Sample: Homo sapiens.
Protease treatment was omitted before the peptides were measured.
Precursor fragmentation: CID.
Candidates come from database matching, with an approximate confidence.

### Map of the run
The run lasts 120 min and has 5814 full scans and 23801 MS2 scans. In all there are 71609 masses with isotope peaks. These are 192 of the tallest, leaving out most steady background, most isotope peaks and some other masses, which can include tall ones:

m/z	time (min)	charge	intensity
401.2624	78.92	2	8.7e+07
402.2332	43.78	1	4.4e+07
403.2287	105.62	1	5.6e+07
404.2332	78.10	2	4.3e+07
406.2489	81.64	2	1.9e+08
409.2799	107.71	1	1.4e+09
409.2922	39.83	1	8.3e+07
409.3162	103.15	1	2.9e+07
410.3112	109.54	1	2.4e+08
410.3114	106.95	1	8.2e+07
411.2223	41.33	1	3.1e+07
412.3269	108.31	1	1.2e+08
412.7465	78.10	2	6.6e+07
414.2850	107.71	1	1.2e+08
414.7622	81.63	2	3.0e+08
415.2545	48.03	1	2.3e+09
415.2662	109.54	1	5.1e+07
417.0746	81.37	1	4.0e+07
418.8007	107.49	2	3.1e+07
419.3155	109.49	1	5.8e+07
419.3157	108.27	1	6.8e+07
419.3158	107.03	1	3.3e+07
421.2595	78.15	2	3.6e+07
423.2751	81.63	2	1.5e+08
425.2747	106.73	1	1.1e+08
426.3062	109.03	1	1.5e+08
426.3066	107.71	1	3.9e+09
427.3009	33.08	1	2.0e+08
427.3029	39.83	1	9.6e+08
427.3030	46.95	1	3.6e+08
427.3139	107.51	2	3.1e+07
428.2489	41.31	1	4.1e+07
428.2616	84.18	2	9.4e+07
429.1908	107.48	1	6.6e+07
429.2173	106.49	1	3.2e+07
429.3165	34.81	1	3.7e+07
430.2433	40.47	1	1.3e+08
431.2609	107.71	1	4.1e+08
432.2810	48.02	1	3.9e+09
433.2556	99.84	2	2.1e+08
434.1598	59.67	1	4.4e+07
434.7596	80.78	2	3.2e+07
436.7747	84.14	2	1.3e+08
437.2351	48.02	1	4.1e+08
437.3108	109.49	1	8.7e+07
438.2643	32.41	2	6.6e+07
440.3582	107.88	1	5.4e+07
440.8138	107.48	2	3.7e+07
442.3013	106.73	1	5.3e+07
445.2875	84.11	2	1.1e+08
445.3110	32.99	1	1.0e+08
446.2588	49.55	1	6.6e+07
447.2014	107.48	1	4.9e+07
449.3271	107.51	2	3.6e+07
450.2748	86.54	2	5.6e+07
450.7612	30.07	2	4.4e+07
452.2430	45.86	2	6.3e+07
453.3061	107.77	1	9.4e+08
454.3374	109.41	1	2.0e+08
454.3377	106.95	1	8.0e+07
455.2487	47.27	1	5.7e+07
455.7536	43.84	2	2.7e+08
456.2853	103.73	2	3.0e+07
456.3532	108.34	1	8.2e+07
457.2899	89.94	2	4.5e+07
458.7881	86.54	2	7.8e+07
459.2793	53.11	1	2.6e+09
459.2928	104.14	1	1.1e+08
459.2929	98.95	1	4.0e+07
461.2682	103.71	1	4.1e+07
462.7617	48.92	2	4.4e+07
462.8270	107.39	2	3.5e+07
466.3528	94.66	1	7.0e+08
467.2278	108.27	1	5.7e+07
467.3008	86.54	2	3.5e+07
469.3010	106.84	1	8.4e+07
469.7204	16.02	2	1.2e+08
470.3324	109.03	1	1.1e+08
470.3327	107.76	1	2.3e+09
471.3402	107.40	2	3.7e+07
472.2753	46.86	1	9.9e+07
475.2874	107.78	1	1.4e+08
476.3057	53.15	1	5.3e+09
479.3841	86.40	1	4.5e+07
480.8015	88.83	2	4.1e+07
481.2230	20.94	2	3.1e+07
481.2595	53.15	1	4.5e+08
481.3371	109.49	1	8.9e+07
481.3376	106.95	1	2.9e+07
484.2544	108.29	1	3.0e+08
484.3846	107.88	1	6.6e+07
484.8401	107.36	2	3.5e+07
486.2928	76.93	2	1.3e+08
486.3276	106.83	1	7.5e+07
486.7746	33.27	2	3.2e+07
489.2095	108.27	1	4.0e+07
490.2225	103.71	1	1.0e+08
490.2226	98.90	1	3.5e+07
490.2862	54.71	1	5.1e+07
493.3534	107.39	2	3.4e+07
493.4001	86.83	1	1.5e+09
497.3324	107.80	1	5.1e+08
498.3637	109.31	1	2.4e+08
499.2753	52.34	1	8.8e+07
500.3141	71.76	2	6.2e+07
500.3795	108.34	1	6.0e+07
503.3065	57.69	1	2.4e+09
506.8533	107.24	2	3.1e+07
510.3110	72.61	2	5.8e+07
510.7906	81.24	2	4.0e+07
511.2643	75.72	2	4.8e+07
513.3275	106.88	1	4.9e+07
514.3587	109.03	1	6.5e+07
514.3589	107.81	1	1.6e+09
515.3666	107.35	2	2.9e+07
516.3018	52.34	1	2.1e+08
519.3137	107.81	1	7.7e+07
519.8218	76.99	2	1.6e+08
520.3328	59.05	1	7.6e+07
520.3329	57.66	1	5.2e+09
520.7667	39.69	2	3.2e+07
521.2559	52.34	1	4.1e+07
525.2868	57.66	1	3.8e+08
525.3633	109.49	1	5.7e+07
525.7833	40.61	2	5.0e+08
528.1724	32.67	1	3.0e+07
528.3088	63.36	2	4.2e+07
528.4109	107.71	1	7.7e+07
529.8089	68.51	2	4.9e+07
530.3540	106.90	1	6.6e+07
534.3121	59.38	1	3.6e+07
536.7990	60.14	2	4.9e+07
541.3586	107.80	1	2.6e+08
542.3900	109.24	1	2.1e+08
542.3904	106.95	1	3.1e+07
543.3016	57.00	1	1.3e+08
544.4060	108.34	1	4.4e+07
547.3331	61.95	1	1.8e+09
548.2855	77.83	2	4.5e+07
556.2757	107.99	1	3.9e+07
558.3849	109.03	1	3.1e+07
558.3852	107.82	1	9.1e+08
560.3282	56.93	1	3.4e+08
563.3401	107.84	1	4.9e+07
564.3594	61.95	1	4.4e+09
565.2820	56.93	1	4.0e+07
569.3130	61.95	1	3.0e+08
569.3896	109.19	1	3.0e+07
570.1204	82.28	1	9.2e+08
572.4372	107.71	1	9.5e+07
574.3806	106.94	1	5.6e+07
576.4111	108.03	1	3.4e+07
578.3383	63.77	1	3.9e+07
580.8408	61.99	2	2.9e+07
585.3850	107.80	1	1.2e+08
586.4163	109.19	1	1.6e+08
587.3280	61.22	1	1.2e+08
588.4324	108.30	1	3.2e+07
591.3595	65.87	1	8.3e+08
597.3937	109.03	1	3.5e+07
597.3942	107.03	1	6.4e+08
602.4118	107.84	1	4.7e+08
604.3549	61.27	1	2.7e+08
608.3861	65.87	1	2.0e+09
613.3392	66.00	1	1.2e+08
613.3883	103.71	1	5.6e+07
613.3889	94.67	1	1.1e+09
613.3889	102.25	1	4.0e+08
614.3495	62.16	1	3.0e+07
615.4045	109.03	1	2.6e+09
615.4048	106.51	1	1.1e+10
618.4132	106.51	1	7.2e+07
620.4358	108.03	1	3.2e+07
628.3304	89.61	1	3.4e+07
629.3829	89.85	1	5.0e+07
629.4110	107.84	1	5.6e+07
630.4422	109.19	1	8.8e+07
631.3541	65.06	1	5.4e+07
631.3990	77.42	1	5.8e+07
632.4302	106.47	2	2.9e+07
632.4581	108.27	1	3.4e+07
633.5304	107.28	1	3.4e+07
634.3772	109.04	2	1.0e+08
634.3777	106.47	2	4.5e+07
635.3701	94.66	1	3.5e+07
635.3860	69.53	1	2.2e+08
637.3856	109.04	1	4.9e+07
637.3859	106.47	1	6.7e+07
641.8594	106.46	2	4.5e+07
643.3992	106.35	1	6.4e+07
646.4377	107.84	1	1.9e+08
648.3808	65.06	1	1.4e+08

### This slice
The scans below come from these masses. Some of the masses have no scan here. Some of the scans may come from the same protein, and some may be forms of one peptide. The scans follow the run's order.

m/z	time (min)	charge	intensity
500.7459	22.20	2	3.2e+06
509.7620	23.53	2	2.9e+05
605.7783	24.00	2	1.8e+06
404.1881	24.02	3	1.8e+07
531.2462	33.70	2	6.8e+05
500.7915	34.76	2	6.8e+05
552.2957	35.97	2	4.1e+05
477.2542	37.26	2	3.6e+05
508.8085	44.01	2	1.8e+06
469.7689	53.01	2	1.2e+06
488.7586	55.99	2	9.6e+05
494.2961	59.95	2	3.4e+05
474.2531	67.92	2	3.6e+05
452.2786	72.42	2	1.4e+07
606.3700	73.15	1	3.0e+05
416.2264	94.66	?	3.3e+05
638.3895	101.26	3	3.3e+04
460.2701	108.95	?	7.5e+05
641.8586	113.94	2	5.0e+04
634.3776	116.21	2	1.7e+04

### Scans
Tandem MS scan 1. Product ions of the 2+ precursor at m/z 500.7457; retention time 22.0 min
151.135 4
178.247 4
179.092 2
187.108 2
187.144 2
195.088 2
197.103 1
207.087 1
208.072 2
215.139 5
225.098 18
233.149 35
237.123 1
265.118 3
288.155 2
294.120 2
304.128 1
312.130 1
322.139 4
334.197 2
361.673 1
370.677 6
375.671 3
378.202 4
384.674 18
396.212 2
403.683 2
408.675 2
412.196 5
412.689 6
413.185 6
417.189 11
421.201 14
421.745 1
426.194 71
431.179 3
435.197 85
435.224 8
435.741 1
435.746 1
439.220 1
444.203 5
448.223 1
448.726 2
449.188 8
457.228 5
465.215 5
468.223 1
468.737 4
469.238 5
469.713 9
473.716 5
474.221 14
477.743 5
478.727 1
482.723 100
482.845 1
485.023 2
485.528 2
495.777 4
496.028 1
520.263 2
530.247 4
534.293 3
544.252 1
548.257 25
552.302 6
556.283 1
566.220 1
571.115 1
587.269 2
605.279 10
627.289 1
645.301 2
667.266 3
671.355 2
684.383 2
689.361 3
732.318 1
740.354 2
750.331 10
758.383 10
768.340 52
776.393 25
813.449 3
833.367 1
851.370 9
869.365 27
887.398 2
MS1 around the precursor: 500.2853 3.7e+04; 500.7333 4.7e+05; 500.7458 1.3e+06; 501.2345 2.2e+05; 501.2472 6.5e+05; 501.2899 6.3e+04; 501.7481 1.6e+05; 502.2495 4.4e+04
Ion assignments: {"233.149": "y2 +TL", "396.212": "y3 +Y", "552.302": "y5 +VG", "689.361": "y6 +H", "776.393": "y7 +S", "457.228": "y8++ +H", "225.098": "b2 +SH", "312.130": "b3 +S", "449.188": "b4 +H", "548.257": "b5 +V", "605.279": "b6 +G", "768.340": "b7 +Y", "384.674": "b7++", "435.197": "b8++ +T", "215.139": "y2-H2O", "378.202": "y3-H2O", "435.224": "y4-H2O", "534.293": "y5-H2O", "671.355": "y6-H2O", "758.383": "y7-H2O", "448.223": "y8-H2O++", "207.087": "b2-H2O", "294.120": "b3-H2O", "431.179": "b4-H2O", "530.247": "b5-H2O", "587.269": "b6-H2O", "750.331": "b7-H2O", "375.671": "b7-H2O++", "426.194": "b8-H2O++", "197.103": "a2", "520.263": "a5", "237.123": "internal-YT-CO", "265.118": "internal-YT", "304.128": "internal-GYT-H2O", "322.139": "internal-GYT", "448.726": "y8-H2O++ 13C"}
Candidate peptides:
#1 SHSHVGYTL, secure, 99%
Protein: Hematopoietic SH2 domain-containing protein (HSH2D, Q96JZ2)
Probable co-eluting peptide: HPTDDTTTL [z=2] - y3 334.197, b5 566.220, b6 667.266, b8 869.365

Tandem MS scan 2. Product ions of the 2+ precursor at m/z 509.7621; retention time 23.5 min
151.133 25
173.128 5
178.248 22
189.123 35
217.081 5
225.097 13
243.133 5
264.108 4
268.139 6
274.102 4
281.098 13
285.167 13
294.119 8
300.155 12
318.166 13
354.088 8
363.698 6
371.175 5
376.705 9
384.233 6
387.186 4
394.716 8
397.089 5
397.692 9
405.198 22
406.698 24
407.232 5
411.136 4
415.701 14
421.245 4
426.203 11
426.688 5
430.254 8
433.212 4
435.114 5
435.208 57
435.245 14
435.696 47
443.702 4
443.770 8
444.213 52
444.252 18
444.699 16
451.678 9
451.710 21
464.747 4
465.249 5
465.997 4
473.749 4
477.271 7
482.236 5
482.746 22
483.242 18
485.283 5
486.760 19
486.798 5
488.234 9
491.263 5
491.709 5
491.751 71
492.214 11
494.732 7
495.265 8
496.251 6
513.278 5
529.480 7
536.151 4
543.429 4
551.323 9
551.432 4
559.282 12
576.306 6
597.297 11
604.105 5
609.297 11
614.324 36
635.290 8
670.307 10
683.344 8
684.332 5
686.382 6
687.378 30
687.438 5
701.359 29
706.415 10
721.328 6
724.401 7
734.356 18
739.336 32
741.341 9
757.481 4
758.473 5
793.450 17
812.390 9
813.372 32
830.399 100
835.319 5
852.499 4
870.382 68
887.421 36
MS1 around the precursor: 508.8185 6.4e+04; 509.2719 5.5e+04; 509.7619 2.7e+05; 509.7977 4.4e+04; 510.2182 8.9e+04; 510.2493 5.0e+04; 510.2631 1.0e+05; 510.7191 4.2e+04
Ion assignments: {"189.123": "y2 +GL", "318.166": "y3 +E", "405.198": "y4 +S", "635.290": "y6 +ET", "734.356": "y7 +V", "285.167": "b2 +QR", "384.233": "b3 +V", "513.278": "b4 +E", "614.324": "b5 +T", "701.359": "b6 +S", "830.399": "b7 +E", "415.701": "b7++", "887.421": "b8 +G", "444.213": "b8++", "300.155": "y3-H2O", "387.186": "y4-H2O", "488.234": "y5-H2O", "268.139": "b2-NH3", "495.265": "b4-H2O", "496.251": "b4-NH3", "597.297": "b5-NH3", "683.344": "b6-H2O", "684.332": "b6-NH3", "812.390": "b7-H2O", "813.372": "b7-NH3", "406.698": "b7-H2O++", "435.208": "b8-H2O++", "485.283": "a4", "217.081": "internal-SE", "274.102": "internal-SEG"}
Candidate peptides:
#1 QRVETSEGL, secure, 99%
Protein: Centromere protein F (CENPF, P49454)

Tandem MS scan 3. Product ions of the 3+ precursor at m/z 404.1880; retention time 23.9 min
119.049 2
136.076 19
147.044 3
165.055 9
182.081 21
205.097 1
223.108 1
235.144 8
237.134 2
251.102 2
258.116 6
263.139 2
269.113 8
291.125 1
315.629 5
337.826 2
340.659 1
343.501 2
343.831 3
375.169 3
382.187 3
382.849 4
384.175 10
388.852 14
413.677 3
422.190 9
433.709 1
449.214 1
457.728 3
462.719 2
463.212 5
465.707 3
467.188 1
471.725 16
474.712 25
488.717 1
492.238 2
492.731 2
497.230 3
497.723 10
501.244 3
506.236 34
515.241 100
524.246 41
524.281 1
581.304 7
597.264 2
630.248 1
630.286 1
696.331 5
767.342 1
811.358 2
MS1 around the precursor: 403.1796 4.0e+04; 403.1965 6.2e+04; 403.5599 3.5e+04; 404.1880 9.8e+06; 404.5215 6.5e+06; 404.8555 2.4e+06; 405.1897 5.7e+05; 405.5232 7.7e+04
Ion assignments: {"182.081": "y1 +Y", "269.113": "y2 +S", "524.281": "y4 +RV", "581.304": "y5 +G", "696.331": "y6 +D", "811.358": "y7 +D", "474.712": "y8++ +H", "524.246": "y9++ +V", "263.139": "b2 +YV", "258.116": "b4++ +HD", "630.248": "b5 +D", "315.629": "b5++", "422.190": "b7++ +GR", "471.725": "b8++ +V", "515.241": "b9++ +S", "251.102": "y2-H2O", "465.707": "y8-H2O++", "382.187": "b3-H2O", "413.677": "b7-NH3++", "462.719": "b8-H2O++", "463.212": "b8-NH3++", "506.236": "b9-H2O++", "235.144": "a2", "237.134": "internal-VH", "467.188": "internal-VHDD", "136.076": "immonium Y"}
Candidate peptides:
#1 YVHDDGRVSY, secure, 99%
Protein: Glia maturation factor gamma (GMFG, O60234)

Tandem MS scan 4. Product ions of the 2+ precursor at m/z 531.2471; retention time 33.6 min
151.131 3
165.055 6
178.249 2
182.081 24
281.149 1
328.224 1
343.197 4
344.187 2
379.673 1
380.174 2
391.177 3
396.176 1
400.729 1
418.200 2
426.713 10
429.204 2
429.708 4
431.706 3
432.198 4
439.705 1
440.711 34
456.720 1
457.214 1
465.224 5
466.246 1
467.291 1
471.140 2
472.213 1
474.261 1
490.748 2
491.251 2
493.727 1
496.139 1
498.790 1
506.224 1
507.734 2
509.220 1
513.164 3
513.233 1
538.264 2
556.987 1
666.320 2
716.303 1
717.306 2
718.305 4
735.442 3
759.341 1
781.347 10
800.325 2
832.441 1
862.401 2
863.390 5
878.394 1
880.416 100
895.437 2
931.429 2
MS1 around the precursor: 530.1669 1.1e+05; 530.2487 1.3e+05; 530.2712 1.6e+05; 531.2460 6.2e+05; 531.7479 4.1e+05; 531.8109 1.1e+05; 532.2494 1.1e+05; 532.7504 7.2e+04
Ion assignments: {"182.081": "y1 +Y", "281.149": "y2 +V", "396.176": "y3 +D", "538.264": "b5", "666.320": "b6 +Q", "781.347": "b7 +D", "391.177": "b7++", "880.416": "b8 +V", "440.711": "b8++", "506.224": "y4-H2O", "862.401": "b8-H2O", "863.390": "b8-NH3", "431.706": "b8-H2O++", "432.198": "b8-NH3++"}
Candidate peptides:
#1 IHATDQDVY, favoured, 70%
#2 QPSPQQDVY, outside chance, 15%

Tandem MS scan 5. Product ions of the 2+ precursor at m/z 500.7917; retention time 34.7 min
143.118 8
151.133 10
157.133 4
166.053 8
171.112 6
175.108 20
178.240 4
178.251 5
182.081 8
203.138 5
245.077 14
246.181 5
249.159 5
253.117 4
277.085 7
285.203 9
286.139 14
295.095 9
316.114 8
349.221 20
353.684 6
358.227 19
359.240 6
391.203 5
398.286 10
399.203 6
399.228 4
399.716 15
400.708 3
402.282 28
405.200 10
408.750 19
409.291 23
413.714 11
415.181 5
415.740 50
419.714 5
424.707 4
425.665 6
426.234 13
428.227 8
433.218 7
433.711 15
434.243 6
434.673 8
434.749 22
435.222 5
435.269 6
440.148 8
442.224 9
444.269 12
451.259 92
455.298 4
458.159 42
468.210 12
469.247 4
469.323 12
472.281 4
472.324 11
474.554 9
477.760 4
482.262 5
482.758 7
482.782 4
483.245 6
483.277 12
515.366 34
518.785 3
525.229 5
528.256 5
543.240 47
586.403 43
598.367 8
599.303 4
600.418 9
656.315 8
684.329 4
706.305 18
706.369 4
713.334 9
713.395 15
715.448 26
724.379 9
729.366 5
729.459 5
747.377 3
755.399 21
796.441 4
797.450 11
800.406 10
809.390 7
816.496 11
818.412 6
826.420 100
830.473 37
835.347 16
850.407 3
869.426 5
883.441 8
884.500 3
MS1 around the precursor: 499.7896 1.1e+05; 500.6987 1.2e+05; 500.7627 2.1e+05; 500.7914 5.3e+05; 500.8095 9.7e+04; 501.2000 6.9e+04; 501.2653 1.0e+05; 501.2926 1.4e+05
Ion assignments: {"246.181": "y2 +KV", "402.282": "y3 +R", "515.366": "y4 +I", "586.403": "y5 +A", "715.448": "y6 +E", "358.227": "y6++", "830.473": "y7 +D", "415.740": "y7++", "472.281": "y8++ +L", "171.112": "b2 +GL", "286.139": "b3 +D", "415.181": "b4 +E", "599.303": "b6 +AI", "755.399": "b7 +R", "349.221": "y6-H2O++", "468.210": "b5-H2O", "143.118": "a2", "316.114": "internal-DEA", "398.286": "internal-IRK", "469.323": "internal-AIRK"}
Candidate peptides:
#1 GLDEAIRKV, secure, 99%
Protein: Glycine N-acyltransferase-like protein 2 (GLYATL2, Q8WU03)
Probable co-eluting peptide: YLHNQGIGV [z=2] - y2 175.108, b4 528.256, b5 656.315, b6 713.334, b7 826.420, b8 883.441

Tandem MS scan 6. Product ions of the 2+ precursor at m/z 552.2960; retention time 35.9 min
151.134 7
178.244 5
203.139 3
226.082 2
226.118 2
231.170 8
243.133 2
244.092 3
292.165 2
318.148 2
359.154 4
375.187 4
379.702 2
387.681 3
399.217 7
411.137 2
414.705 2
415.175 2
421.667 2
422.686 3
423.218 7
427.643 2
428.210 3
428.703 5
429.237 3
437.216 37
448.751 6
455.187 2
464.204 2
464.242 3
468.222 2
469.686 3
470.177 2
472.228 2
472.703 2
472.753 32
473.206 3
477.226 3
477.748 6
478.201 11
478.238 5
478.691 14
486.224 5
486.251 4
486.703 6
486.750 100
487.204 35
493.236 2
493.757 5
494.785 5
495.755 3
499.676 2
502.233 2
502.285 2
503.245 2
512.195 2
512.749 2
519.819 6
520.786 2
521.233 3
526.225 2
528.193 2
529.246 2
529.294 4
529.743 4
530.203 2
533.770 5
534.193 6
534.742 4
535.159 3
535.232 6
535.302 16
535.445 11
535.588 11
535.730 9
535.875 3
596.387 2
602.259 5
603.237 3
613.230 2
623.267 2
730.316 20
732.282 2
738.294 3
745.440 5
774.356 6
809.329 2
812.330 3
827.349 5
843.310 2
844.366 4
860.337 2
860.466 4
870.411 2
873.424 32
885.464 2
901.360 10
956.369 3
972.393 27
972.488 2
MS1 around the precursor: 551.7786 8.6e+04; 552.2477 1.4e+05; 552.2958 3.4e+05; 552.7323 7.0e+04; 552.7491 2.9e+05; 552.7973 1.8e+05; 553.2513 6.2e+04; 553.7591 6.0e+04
Ion assignments: {"231.170": "y2 +VL", "745.440": "y6", "860.466": "y7 +D", "494.785": "y8++ +K", "359.154": "b3 +DKD", "774.356": "b6 +RQM", "387.681": "b6++", "873.424": "b7 +V", "437.216": "b7++", "972.488": "b8 +V", "486.750": "b8++", "226.118": "b2-H2O", "428.210": "b7-H2O++", "428.703": "b7-NH3++", "477.748": "b8-H2O++", "478.238": "b8-NH3++"}
Candidate peptides:
#1 DKDRQMVVL, secure, 99%
Protein: Glia maturation factor gamma (GMFG, O60234)
Probable co-eluting peptide: YKDESDYAL [z=2] - y2 203.139, b2 292.165, b5 623.267, b6 738.294, y7 812.330, b7 901.360, b8 972.393

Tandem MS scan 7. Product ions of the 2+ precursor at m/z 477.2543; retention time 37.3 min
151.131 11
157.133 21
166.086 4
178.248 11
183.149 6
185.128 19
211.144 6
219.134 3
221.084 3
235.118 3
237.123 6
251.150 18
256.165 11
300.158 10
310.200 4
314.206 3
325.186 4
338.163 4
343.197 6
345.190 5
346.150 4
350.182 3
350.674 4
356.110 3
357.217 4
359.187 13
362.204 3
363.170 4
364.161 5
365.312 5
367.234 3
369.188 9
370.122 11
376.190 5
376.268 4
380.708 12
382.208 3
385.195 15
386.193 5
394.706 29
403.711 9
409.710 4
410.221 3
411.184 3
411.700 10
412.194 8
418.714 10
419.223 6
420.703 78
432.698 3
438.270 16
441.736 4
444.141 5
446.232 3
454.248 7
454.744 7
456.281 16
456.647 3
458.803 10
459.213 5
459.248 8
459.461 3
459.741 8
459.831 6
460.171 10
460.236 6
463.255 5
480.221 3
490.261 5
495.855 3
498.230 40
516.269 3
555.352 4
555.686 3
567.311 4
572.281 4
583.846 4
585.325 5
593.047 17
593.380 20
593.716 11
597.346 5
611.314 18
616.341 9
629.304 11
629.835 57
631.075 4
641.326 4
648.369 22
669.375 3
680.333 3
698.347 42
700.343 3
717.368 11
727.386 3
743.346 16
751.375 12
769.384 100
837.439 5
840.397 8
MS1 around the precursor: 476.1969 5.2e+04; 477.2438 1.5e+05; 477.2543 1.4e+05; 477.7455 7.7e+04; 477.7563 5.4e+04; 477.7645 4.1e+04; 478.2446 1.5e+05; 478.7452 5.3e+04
Ion assignments: {"369.188": "y3 +NHV", "498.230": "y4 +E", "611.314": "y5 +L", "698.347": "y6 +S", "769.384": "y7 +A", "385.195": "y7++", "441.736": "y8++ +L", "185.128": "b2 +AL", "256.165": "b3 +A", "343.197": "b4 +S", "456.281": "b5 +L", "585.325": "b6 +E", "418.714": "b8++ +NH", "480.221": "y4-H2O", "680.333": "y6-H2O", "751.375": "y7-H2O", "376.190": "y7-H2O++", "325.186": "b4-H2O", "438.270": "b5-H2O", "567.311": "b6-H2O", "409.710": "b8-H2O++", "157.133": "a2"}
Candidate peptides:
#1 ALASLENHV, secure, 99%
Protein: E3 ubiquitin-protein ligase TRIM33 (TRIM33, Q9UPN9)

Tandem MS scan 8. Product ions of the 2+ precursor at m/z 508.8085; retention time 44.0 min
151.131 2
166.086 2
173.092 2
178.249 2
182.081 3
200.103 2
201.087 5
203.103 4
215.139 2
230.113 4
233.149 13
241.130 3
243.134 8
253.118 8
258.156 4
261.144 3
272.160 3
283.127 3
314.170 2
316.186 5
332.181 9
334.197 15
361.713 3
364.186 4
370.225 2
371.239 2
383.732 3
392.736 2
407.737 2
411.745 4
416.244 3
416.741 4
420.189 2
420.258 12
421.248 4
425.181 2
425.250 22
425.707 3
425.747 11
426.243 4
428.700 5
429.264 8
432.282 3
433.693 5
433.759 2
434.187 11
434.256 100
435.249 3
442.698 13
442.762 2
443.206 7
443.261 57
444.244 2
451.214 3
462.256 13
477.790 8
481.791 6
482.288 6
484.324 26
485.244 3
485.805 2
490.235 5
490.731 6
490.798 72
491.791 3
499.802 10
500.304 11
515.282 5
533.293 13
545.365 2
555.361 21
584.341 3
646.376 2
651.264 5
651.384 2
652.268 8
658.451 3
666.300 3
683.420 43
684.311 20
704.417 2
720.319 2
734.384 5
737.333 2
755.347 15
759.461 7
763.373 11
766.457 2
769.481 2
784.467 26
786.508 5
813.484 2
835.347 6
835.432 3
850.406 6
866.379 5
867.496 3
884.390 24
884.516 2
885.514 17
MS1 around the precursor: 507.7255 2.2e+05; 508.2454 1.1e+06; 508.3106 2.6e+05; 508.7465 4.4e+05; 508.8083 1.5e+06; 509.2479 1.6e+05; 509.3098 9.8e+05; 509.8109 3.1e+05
Ion assignments: {"233.149": "y2 +TL", "334.197": "y3 +T", "462.256": "y4 +Q", "533.293": "y5 +A", "646.376": "y6 +L", "759.461": "y7 +L", "258.156": "b2 +TR", "371.239": "b3 +L", "484.324": "b4 +L", "555.361": "b5 +A", "683.420": "b6 +Q", "784.467": "b7 +T", "392.736": "b7++", "885.514": "b8 +T", "443.261": "b8++", "215.139": "y2-H2O", "316.186": "y3-H2O", "444.244": "y4-H2O", "515.282": "y5-H2O", "241.130": "b2-NH3", "766.457": "b7-H2O", "383.732": "b7-H2O++", "867.496": "b8-H2O", "434.256": "b8-H2O++", "499.802": "precursor-H2O++", "200.103": "internal-AQ", "203.103": "internal-TT", "230.113": "internal-QT", "500.304": "precursor-H2O++ 13C"}
Candidate peptides:
#1 TRLLAQTTL, secure, 99%
Protein: Stomatin (STOM, P27105)
Probable co-eluting peptide: EHFNGVAEL [z=2] - y2 261.144, y3 332.181, b6 684.311, b7 755.347, b8 884.390

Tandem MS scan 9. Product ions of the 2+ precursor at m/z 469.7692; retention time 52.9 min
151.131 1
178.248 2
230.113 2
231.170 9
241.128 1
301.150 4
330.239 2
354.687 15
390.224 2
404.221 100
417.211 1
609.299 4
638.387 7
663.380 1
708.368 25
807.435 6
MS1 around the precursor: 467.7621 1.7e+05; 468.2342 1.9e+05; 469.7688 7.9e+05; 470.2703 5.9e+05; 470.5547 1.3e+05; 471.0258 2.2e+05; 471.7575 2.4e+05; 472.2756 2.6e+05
Ion assignments: {"231.170": "y2 +VL", "330.239": "y3 +V", "638.387": "y6 +PPN", "230.113": "b2 +TQ", "301.150": "b3 +A", "609.299": "b6 +PPN", "708.368": "b7 +V", "807.435": "b8 +V"}
Candidate peptides:
#1 TQAPPNVVL, probable, 90%
#2 TQHLEVVL, outside chance, 10%
Protein: Protein DENND6B (DENND6B, Q8NEG7)

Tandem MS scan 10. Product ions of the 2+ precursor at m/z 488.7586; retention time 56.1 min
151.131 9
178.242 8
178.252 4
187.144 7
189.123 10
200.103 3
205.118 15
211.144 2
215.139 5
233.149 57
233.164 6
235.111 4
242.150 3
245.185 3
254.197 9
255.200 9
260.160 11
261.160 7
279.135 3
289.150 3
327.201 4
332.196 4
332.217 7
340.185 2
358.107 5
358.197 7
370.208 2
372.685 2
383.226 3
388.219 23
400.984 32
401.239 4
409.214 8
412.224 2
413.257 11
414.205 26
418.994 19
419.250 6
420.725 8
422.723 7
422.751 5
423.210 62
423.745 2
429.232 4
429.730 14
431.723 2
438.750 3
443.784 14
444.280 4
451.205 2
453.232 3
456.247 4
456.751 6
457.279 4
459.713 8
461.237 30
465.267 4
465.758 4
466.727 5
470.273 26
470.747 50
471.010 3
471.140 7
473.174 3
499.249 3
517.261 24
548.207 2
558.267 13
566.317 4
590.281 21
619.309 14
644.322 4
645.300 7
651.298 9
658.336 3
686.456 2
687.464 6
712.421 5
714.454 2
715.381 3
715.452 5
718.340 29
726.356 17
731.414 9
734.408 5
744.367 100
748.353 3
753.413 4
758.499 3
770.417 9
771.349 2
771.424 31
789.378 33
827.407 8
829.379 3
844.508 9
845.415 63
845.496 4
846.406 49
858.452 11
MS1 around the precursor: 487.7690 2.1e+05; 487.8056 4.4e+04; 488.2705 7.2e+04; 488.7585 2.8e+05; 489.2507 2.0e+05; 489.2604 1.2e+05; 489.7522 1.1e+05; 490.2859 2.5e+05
Ion assignments: {"233.149": "y2 +TI", "332.217": "y3 +V", "419.250": "y4 +S", "566.317": "y5 +F", "558.267": "b5", "645.300": "b6 +S", "744.367": "b7 +V", "372.685": "b7++", "845.415": "b8 +T", "423.210": "b8++", "215.139": "y2-H2O", "401.239": "y4-H2O", "734.408": "y7-H2O", "726.356": "b7-H2O", "827.407": "b8-H2O", "414.205": "b8-H2O++"}
Candidate peptides:
#1 SHSVFSVTI, secure, 99%
Protein: Kinesin-like protein KIF11 (KIF11, P52732)

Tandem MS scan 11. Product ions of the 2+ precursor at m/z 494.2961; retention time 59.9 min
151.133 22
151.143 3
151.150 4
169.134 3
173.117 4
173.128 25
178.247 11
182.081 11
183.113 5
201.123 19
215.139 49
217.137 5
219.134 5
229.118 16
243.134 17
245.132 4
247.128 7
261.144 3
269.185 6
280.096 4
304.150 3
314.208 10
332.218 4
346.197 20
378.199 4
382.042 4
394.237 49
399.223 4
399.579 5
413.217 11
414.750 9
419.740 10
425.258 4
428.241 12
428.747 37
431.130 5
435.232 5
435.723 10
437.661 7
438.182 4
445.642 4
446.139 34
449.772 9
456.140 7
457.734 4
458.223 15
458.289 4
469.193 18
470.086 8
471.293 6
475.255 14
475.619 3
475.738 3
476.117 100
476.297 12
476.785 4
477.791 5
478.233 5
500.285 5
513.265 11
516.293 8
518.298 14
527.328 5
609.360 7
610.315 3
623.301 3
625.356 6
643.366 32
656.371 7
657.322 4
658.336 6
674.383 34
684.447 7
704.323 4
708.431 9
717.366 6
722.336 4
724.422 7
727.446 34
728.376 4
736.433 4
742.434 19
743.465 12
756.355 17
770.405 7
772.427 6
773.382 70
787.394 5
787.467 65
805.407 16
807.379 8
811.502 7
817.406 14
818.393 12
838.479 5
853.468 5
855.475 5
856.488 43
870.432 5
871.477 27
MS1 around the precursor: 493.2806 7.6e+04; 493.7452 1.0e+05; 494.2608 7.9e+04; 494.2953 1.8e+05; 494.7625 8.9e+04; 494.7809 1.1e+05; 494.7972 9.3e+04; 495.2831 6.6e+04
Ion assignments: {"261.144": "y2 +EL", "674.383": "y6", "787.467": "y7 +L", "394.237": "y7++", "201.123": "b2 +SL", "314.208": "b3 +L", "527.328": "b5 +GR", "727.446": "b7 +SL", "856.488": "b8 +E", "428.747": "b8++", "243.134": "y2-H2O", "656.371": "y6-H2O", "183.113": "b2-H2O", "838.479": "b8-H2O", "419.740": "b8-H2O++", "173.128": "a2"}
Candidate peptides:
#1 SLLGRSLEL, secure, 99%
Protein: Striatin-4 (STRN4, Q9NRL3)
Probable co-eluting peptide: VITETVVEV [z=2] - y2 247.128, y3 346.197, b6 643.366, b7 742.434, b8 871.477

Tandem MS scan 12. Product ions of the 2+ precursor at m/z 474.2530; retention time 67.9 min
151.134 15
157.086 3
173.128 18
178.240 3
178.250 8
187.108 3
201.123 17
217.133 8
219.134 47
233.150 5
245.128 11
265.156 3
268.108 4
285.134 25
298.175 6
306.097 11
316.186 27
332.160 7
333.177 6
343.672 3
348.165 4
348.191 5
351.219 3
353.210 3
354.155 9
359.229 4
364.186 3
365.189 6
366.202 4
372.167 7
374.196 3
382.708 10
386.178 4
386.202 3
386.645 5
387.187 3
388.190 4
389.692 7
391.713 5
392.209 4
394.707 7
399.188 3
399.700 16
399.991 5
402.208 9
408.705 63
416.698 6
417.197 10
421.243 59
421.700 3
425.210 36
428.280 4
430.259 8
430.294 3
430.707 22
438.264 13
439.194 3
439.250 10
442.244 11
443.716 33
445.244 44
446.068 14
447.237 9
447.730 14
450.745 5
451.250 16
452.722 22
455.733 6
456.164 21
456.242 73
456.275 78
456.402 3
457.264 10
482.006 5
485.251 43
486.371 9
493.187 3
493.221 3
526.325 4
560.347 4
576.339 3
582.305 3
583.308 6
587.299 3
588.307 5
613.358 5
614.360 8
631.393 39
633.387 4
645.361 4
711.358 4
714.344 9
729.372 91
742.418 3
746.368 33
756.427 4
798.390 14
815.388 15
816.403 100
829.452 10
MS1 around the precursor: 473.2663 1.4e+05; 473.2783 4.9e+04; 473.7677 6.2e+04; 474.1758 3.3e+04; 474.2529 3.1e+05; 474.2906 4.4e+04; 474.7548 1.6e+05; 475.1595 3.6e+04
Ion assignments: {"219.134": "y2 +SL", "366.202": "y3 +F", "576.339": "y5 +LP", "285.134": "b2 +FH", "372.167": "b3 +S", "485.251": "b4 +L", "582.305": "b5 +P", "729.372": "b6 +F", "365.189": "b6++", "816.403": "b7 +S", "408.705": "b7++", "201.123": "y2-H2O", "348.191": "y3-H2O", "445.244": "y4-H2O", "645.361": "y6-H2O", "391.713": "y7-H2O++", "354.155": "b3-H2O", "711.358": "b6-H2O", "798.390": "b7-H2O", "399.700": "b7-H2O++", "298.175": "internal-SLP", "332.160": "internal-PFS"}
Candidate peptides:
#1 FHSLPFSL, secure, 99%
Protein: Ubiquitin carboxyl-terminal hydrolase CYLD (CYLD, Q9NQC7)

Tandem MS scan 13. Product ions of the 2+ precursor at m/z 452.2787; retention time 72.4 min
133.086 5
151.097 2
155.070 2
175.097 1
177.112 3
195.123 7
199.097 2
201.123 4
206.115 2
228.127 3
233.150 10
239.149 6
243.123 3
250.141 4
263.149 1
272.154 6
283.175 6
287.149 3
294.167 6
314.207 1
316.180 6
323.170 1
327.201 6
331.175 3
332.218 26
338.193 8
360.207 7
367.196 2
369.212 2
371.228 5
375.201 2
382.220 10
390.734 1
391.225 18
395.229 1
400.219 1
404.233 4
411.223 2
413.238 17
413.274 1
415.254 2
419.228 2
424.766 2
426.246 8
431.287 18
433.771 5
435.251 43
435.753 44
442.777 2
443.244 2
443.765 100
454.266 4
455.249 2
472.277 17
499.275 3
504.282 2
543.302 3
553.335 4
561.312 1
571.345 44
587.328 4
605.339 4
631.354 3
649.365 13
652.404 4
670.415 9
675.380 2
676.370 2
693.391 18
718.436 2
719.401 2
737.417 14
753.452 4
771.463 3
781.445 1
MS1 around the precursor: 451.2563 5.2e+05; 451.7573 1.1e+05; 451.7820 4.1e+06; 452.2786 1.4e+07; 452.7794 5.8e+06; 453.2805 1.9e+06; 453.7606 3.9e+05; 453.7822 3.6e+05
Ion assignments: -
Candidate peptides: unidentified

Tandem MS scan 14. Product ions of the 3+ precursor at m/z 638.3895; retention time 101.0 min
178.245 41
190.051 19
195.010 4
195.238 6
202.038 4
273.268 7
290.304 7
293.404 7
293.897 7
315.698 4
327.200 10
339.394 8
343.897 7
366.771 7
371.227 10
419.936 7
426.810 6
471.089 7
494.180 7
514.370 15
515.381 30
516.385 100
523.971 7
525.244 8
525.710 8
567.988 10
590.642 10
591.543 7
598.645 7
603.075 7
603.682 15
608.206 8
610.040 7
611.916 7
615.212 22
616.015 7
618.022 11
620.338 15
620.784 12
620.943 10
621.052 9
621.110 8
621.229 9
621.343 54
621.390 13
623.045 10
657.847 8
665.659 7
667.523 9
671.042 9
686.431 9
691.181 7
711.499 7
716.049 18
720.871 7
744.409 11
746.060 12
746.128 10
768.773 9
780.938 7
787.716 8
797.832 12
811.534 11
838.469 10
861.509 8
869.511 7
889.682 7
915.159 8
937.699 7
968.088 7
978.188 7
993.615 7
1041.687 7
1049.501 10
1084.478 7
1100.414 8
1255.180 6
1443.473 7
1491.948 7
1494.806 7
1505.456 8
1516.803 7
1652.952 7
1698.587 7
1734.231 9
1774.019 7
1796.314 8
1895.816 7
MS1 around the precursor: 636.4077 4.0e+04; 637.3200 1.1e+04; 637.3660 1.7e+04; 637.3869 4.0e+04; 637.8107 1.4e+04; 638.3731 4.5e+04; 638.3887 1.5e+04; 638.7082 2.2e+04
Ion assignments: -
Candidate peptides: no confident match

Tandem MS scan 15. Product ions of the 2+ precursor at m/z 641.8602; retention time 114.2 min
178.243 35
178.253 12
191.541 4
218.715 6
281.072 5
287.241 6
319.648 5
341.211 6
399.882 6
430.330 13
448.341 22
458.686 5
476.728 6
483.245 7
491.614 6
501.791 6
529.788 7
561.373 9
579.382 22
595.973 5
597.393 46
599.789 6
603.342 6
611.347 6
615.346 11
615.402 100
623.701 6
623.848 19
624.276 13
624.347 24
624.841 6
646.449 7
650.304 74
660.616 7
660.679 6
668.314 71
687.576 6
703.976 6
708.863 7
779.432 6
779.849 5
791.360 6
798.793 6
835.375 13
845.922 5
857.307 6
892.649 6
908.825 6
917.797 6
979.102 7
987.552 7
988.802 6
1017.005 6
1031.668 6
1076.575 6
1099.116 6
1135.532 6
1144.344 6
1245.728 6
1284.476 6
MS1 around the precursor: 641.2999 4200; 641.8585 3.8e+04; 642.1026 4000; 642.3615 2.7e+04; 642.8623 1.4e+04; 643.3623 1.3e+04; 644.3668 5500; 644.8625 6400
Ion assignments: -
Candidate peptides: none found

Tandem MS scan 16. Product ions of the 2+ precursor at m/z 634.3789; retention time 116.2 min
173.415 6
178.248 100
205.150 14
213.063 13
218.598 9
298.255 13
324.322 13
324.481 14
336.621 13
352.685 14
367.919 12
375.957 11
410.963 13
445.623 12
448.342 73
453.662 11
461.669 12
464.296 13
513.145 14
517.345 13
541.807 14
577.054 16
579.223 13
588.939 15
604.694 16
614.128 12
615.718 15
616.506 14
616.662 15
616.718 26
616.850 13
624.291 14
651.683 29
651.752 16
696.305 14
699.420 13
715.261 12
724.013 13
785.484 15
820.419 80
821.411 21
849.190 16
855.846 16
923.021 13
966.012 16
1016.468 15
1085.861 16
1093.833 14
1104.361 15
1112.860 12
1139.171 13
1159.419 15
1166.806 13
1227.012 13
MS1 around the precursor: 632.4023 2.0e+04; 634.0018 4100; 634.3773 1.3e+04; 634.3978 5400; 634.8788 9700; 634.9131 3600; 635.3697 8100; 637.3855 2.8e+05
Ion assignments: -
Candidate peptides: unassigned

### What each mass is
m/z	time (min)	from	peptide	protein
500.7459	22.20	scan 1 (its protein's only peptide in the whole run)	SHSHVGYTL	HSH2D (rests on one peptide)
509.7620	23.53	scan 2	QRVETSEGL	CENPF
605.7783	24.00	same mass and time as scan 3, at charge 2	YVHDDGRVSY	GMFG
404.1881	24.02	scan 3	YVHDDGRVSY	GMFG
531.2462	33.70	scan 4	IHATDQDVY (uncertain)	-
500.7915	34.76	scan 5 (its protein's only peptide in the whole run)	GLDEAIRKV	GLYATL2 (rests on one peptide)
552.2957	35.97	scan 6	DKDRQMVVL	GMFG
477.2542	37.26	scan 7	ALASLENHV	TRIM33
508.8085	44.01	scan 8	TRLLAQTTL	STOM
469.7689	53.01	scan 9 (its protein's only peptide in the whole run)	TQAPPNVVL	DENND6B (rests on one peptide)
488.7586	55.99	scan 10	SHSVFSVTI	KIF11
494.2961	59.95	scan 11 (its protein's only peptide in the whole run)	SLLGRSLEL	STRN4 (rests on one peptide)
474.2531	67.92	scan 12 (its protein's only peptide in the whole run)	FHSLPFSL	CYLD (rests on one peptide)
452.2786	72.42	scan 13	probably a PEG-type polymer or detergent, one of a series 44.026 Da apart in neutral mass	-
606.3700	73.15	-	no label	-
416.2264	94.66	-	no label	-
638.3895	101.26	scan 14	no label	-
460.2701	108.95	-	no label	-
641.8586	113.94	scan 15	no label	-
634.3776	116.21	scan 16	no label	-

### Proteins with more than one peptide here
- Scans 3 and 6: 2 peptides of Glia maturation factor gamma (GMFG, O60234). These scans cover residues 37-45 and 75-84 of its 142 residues.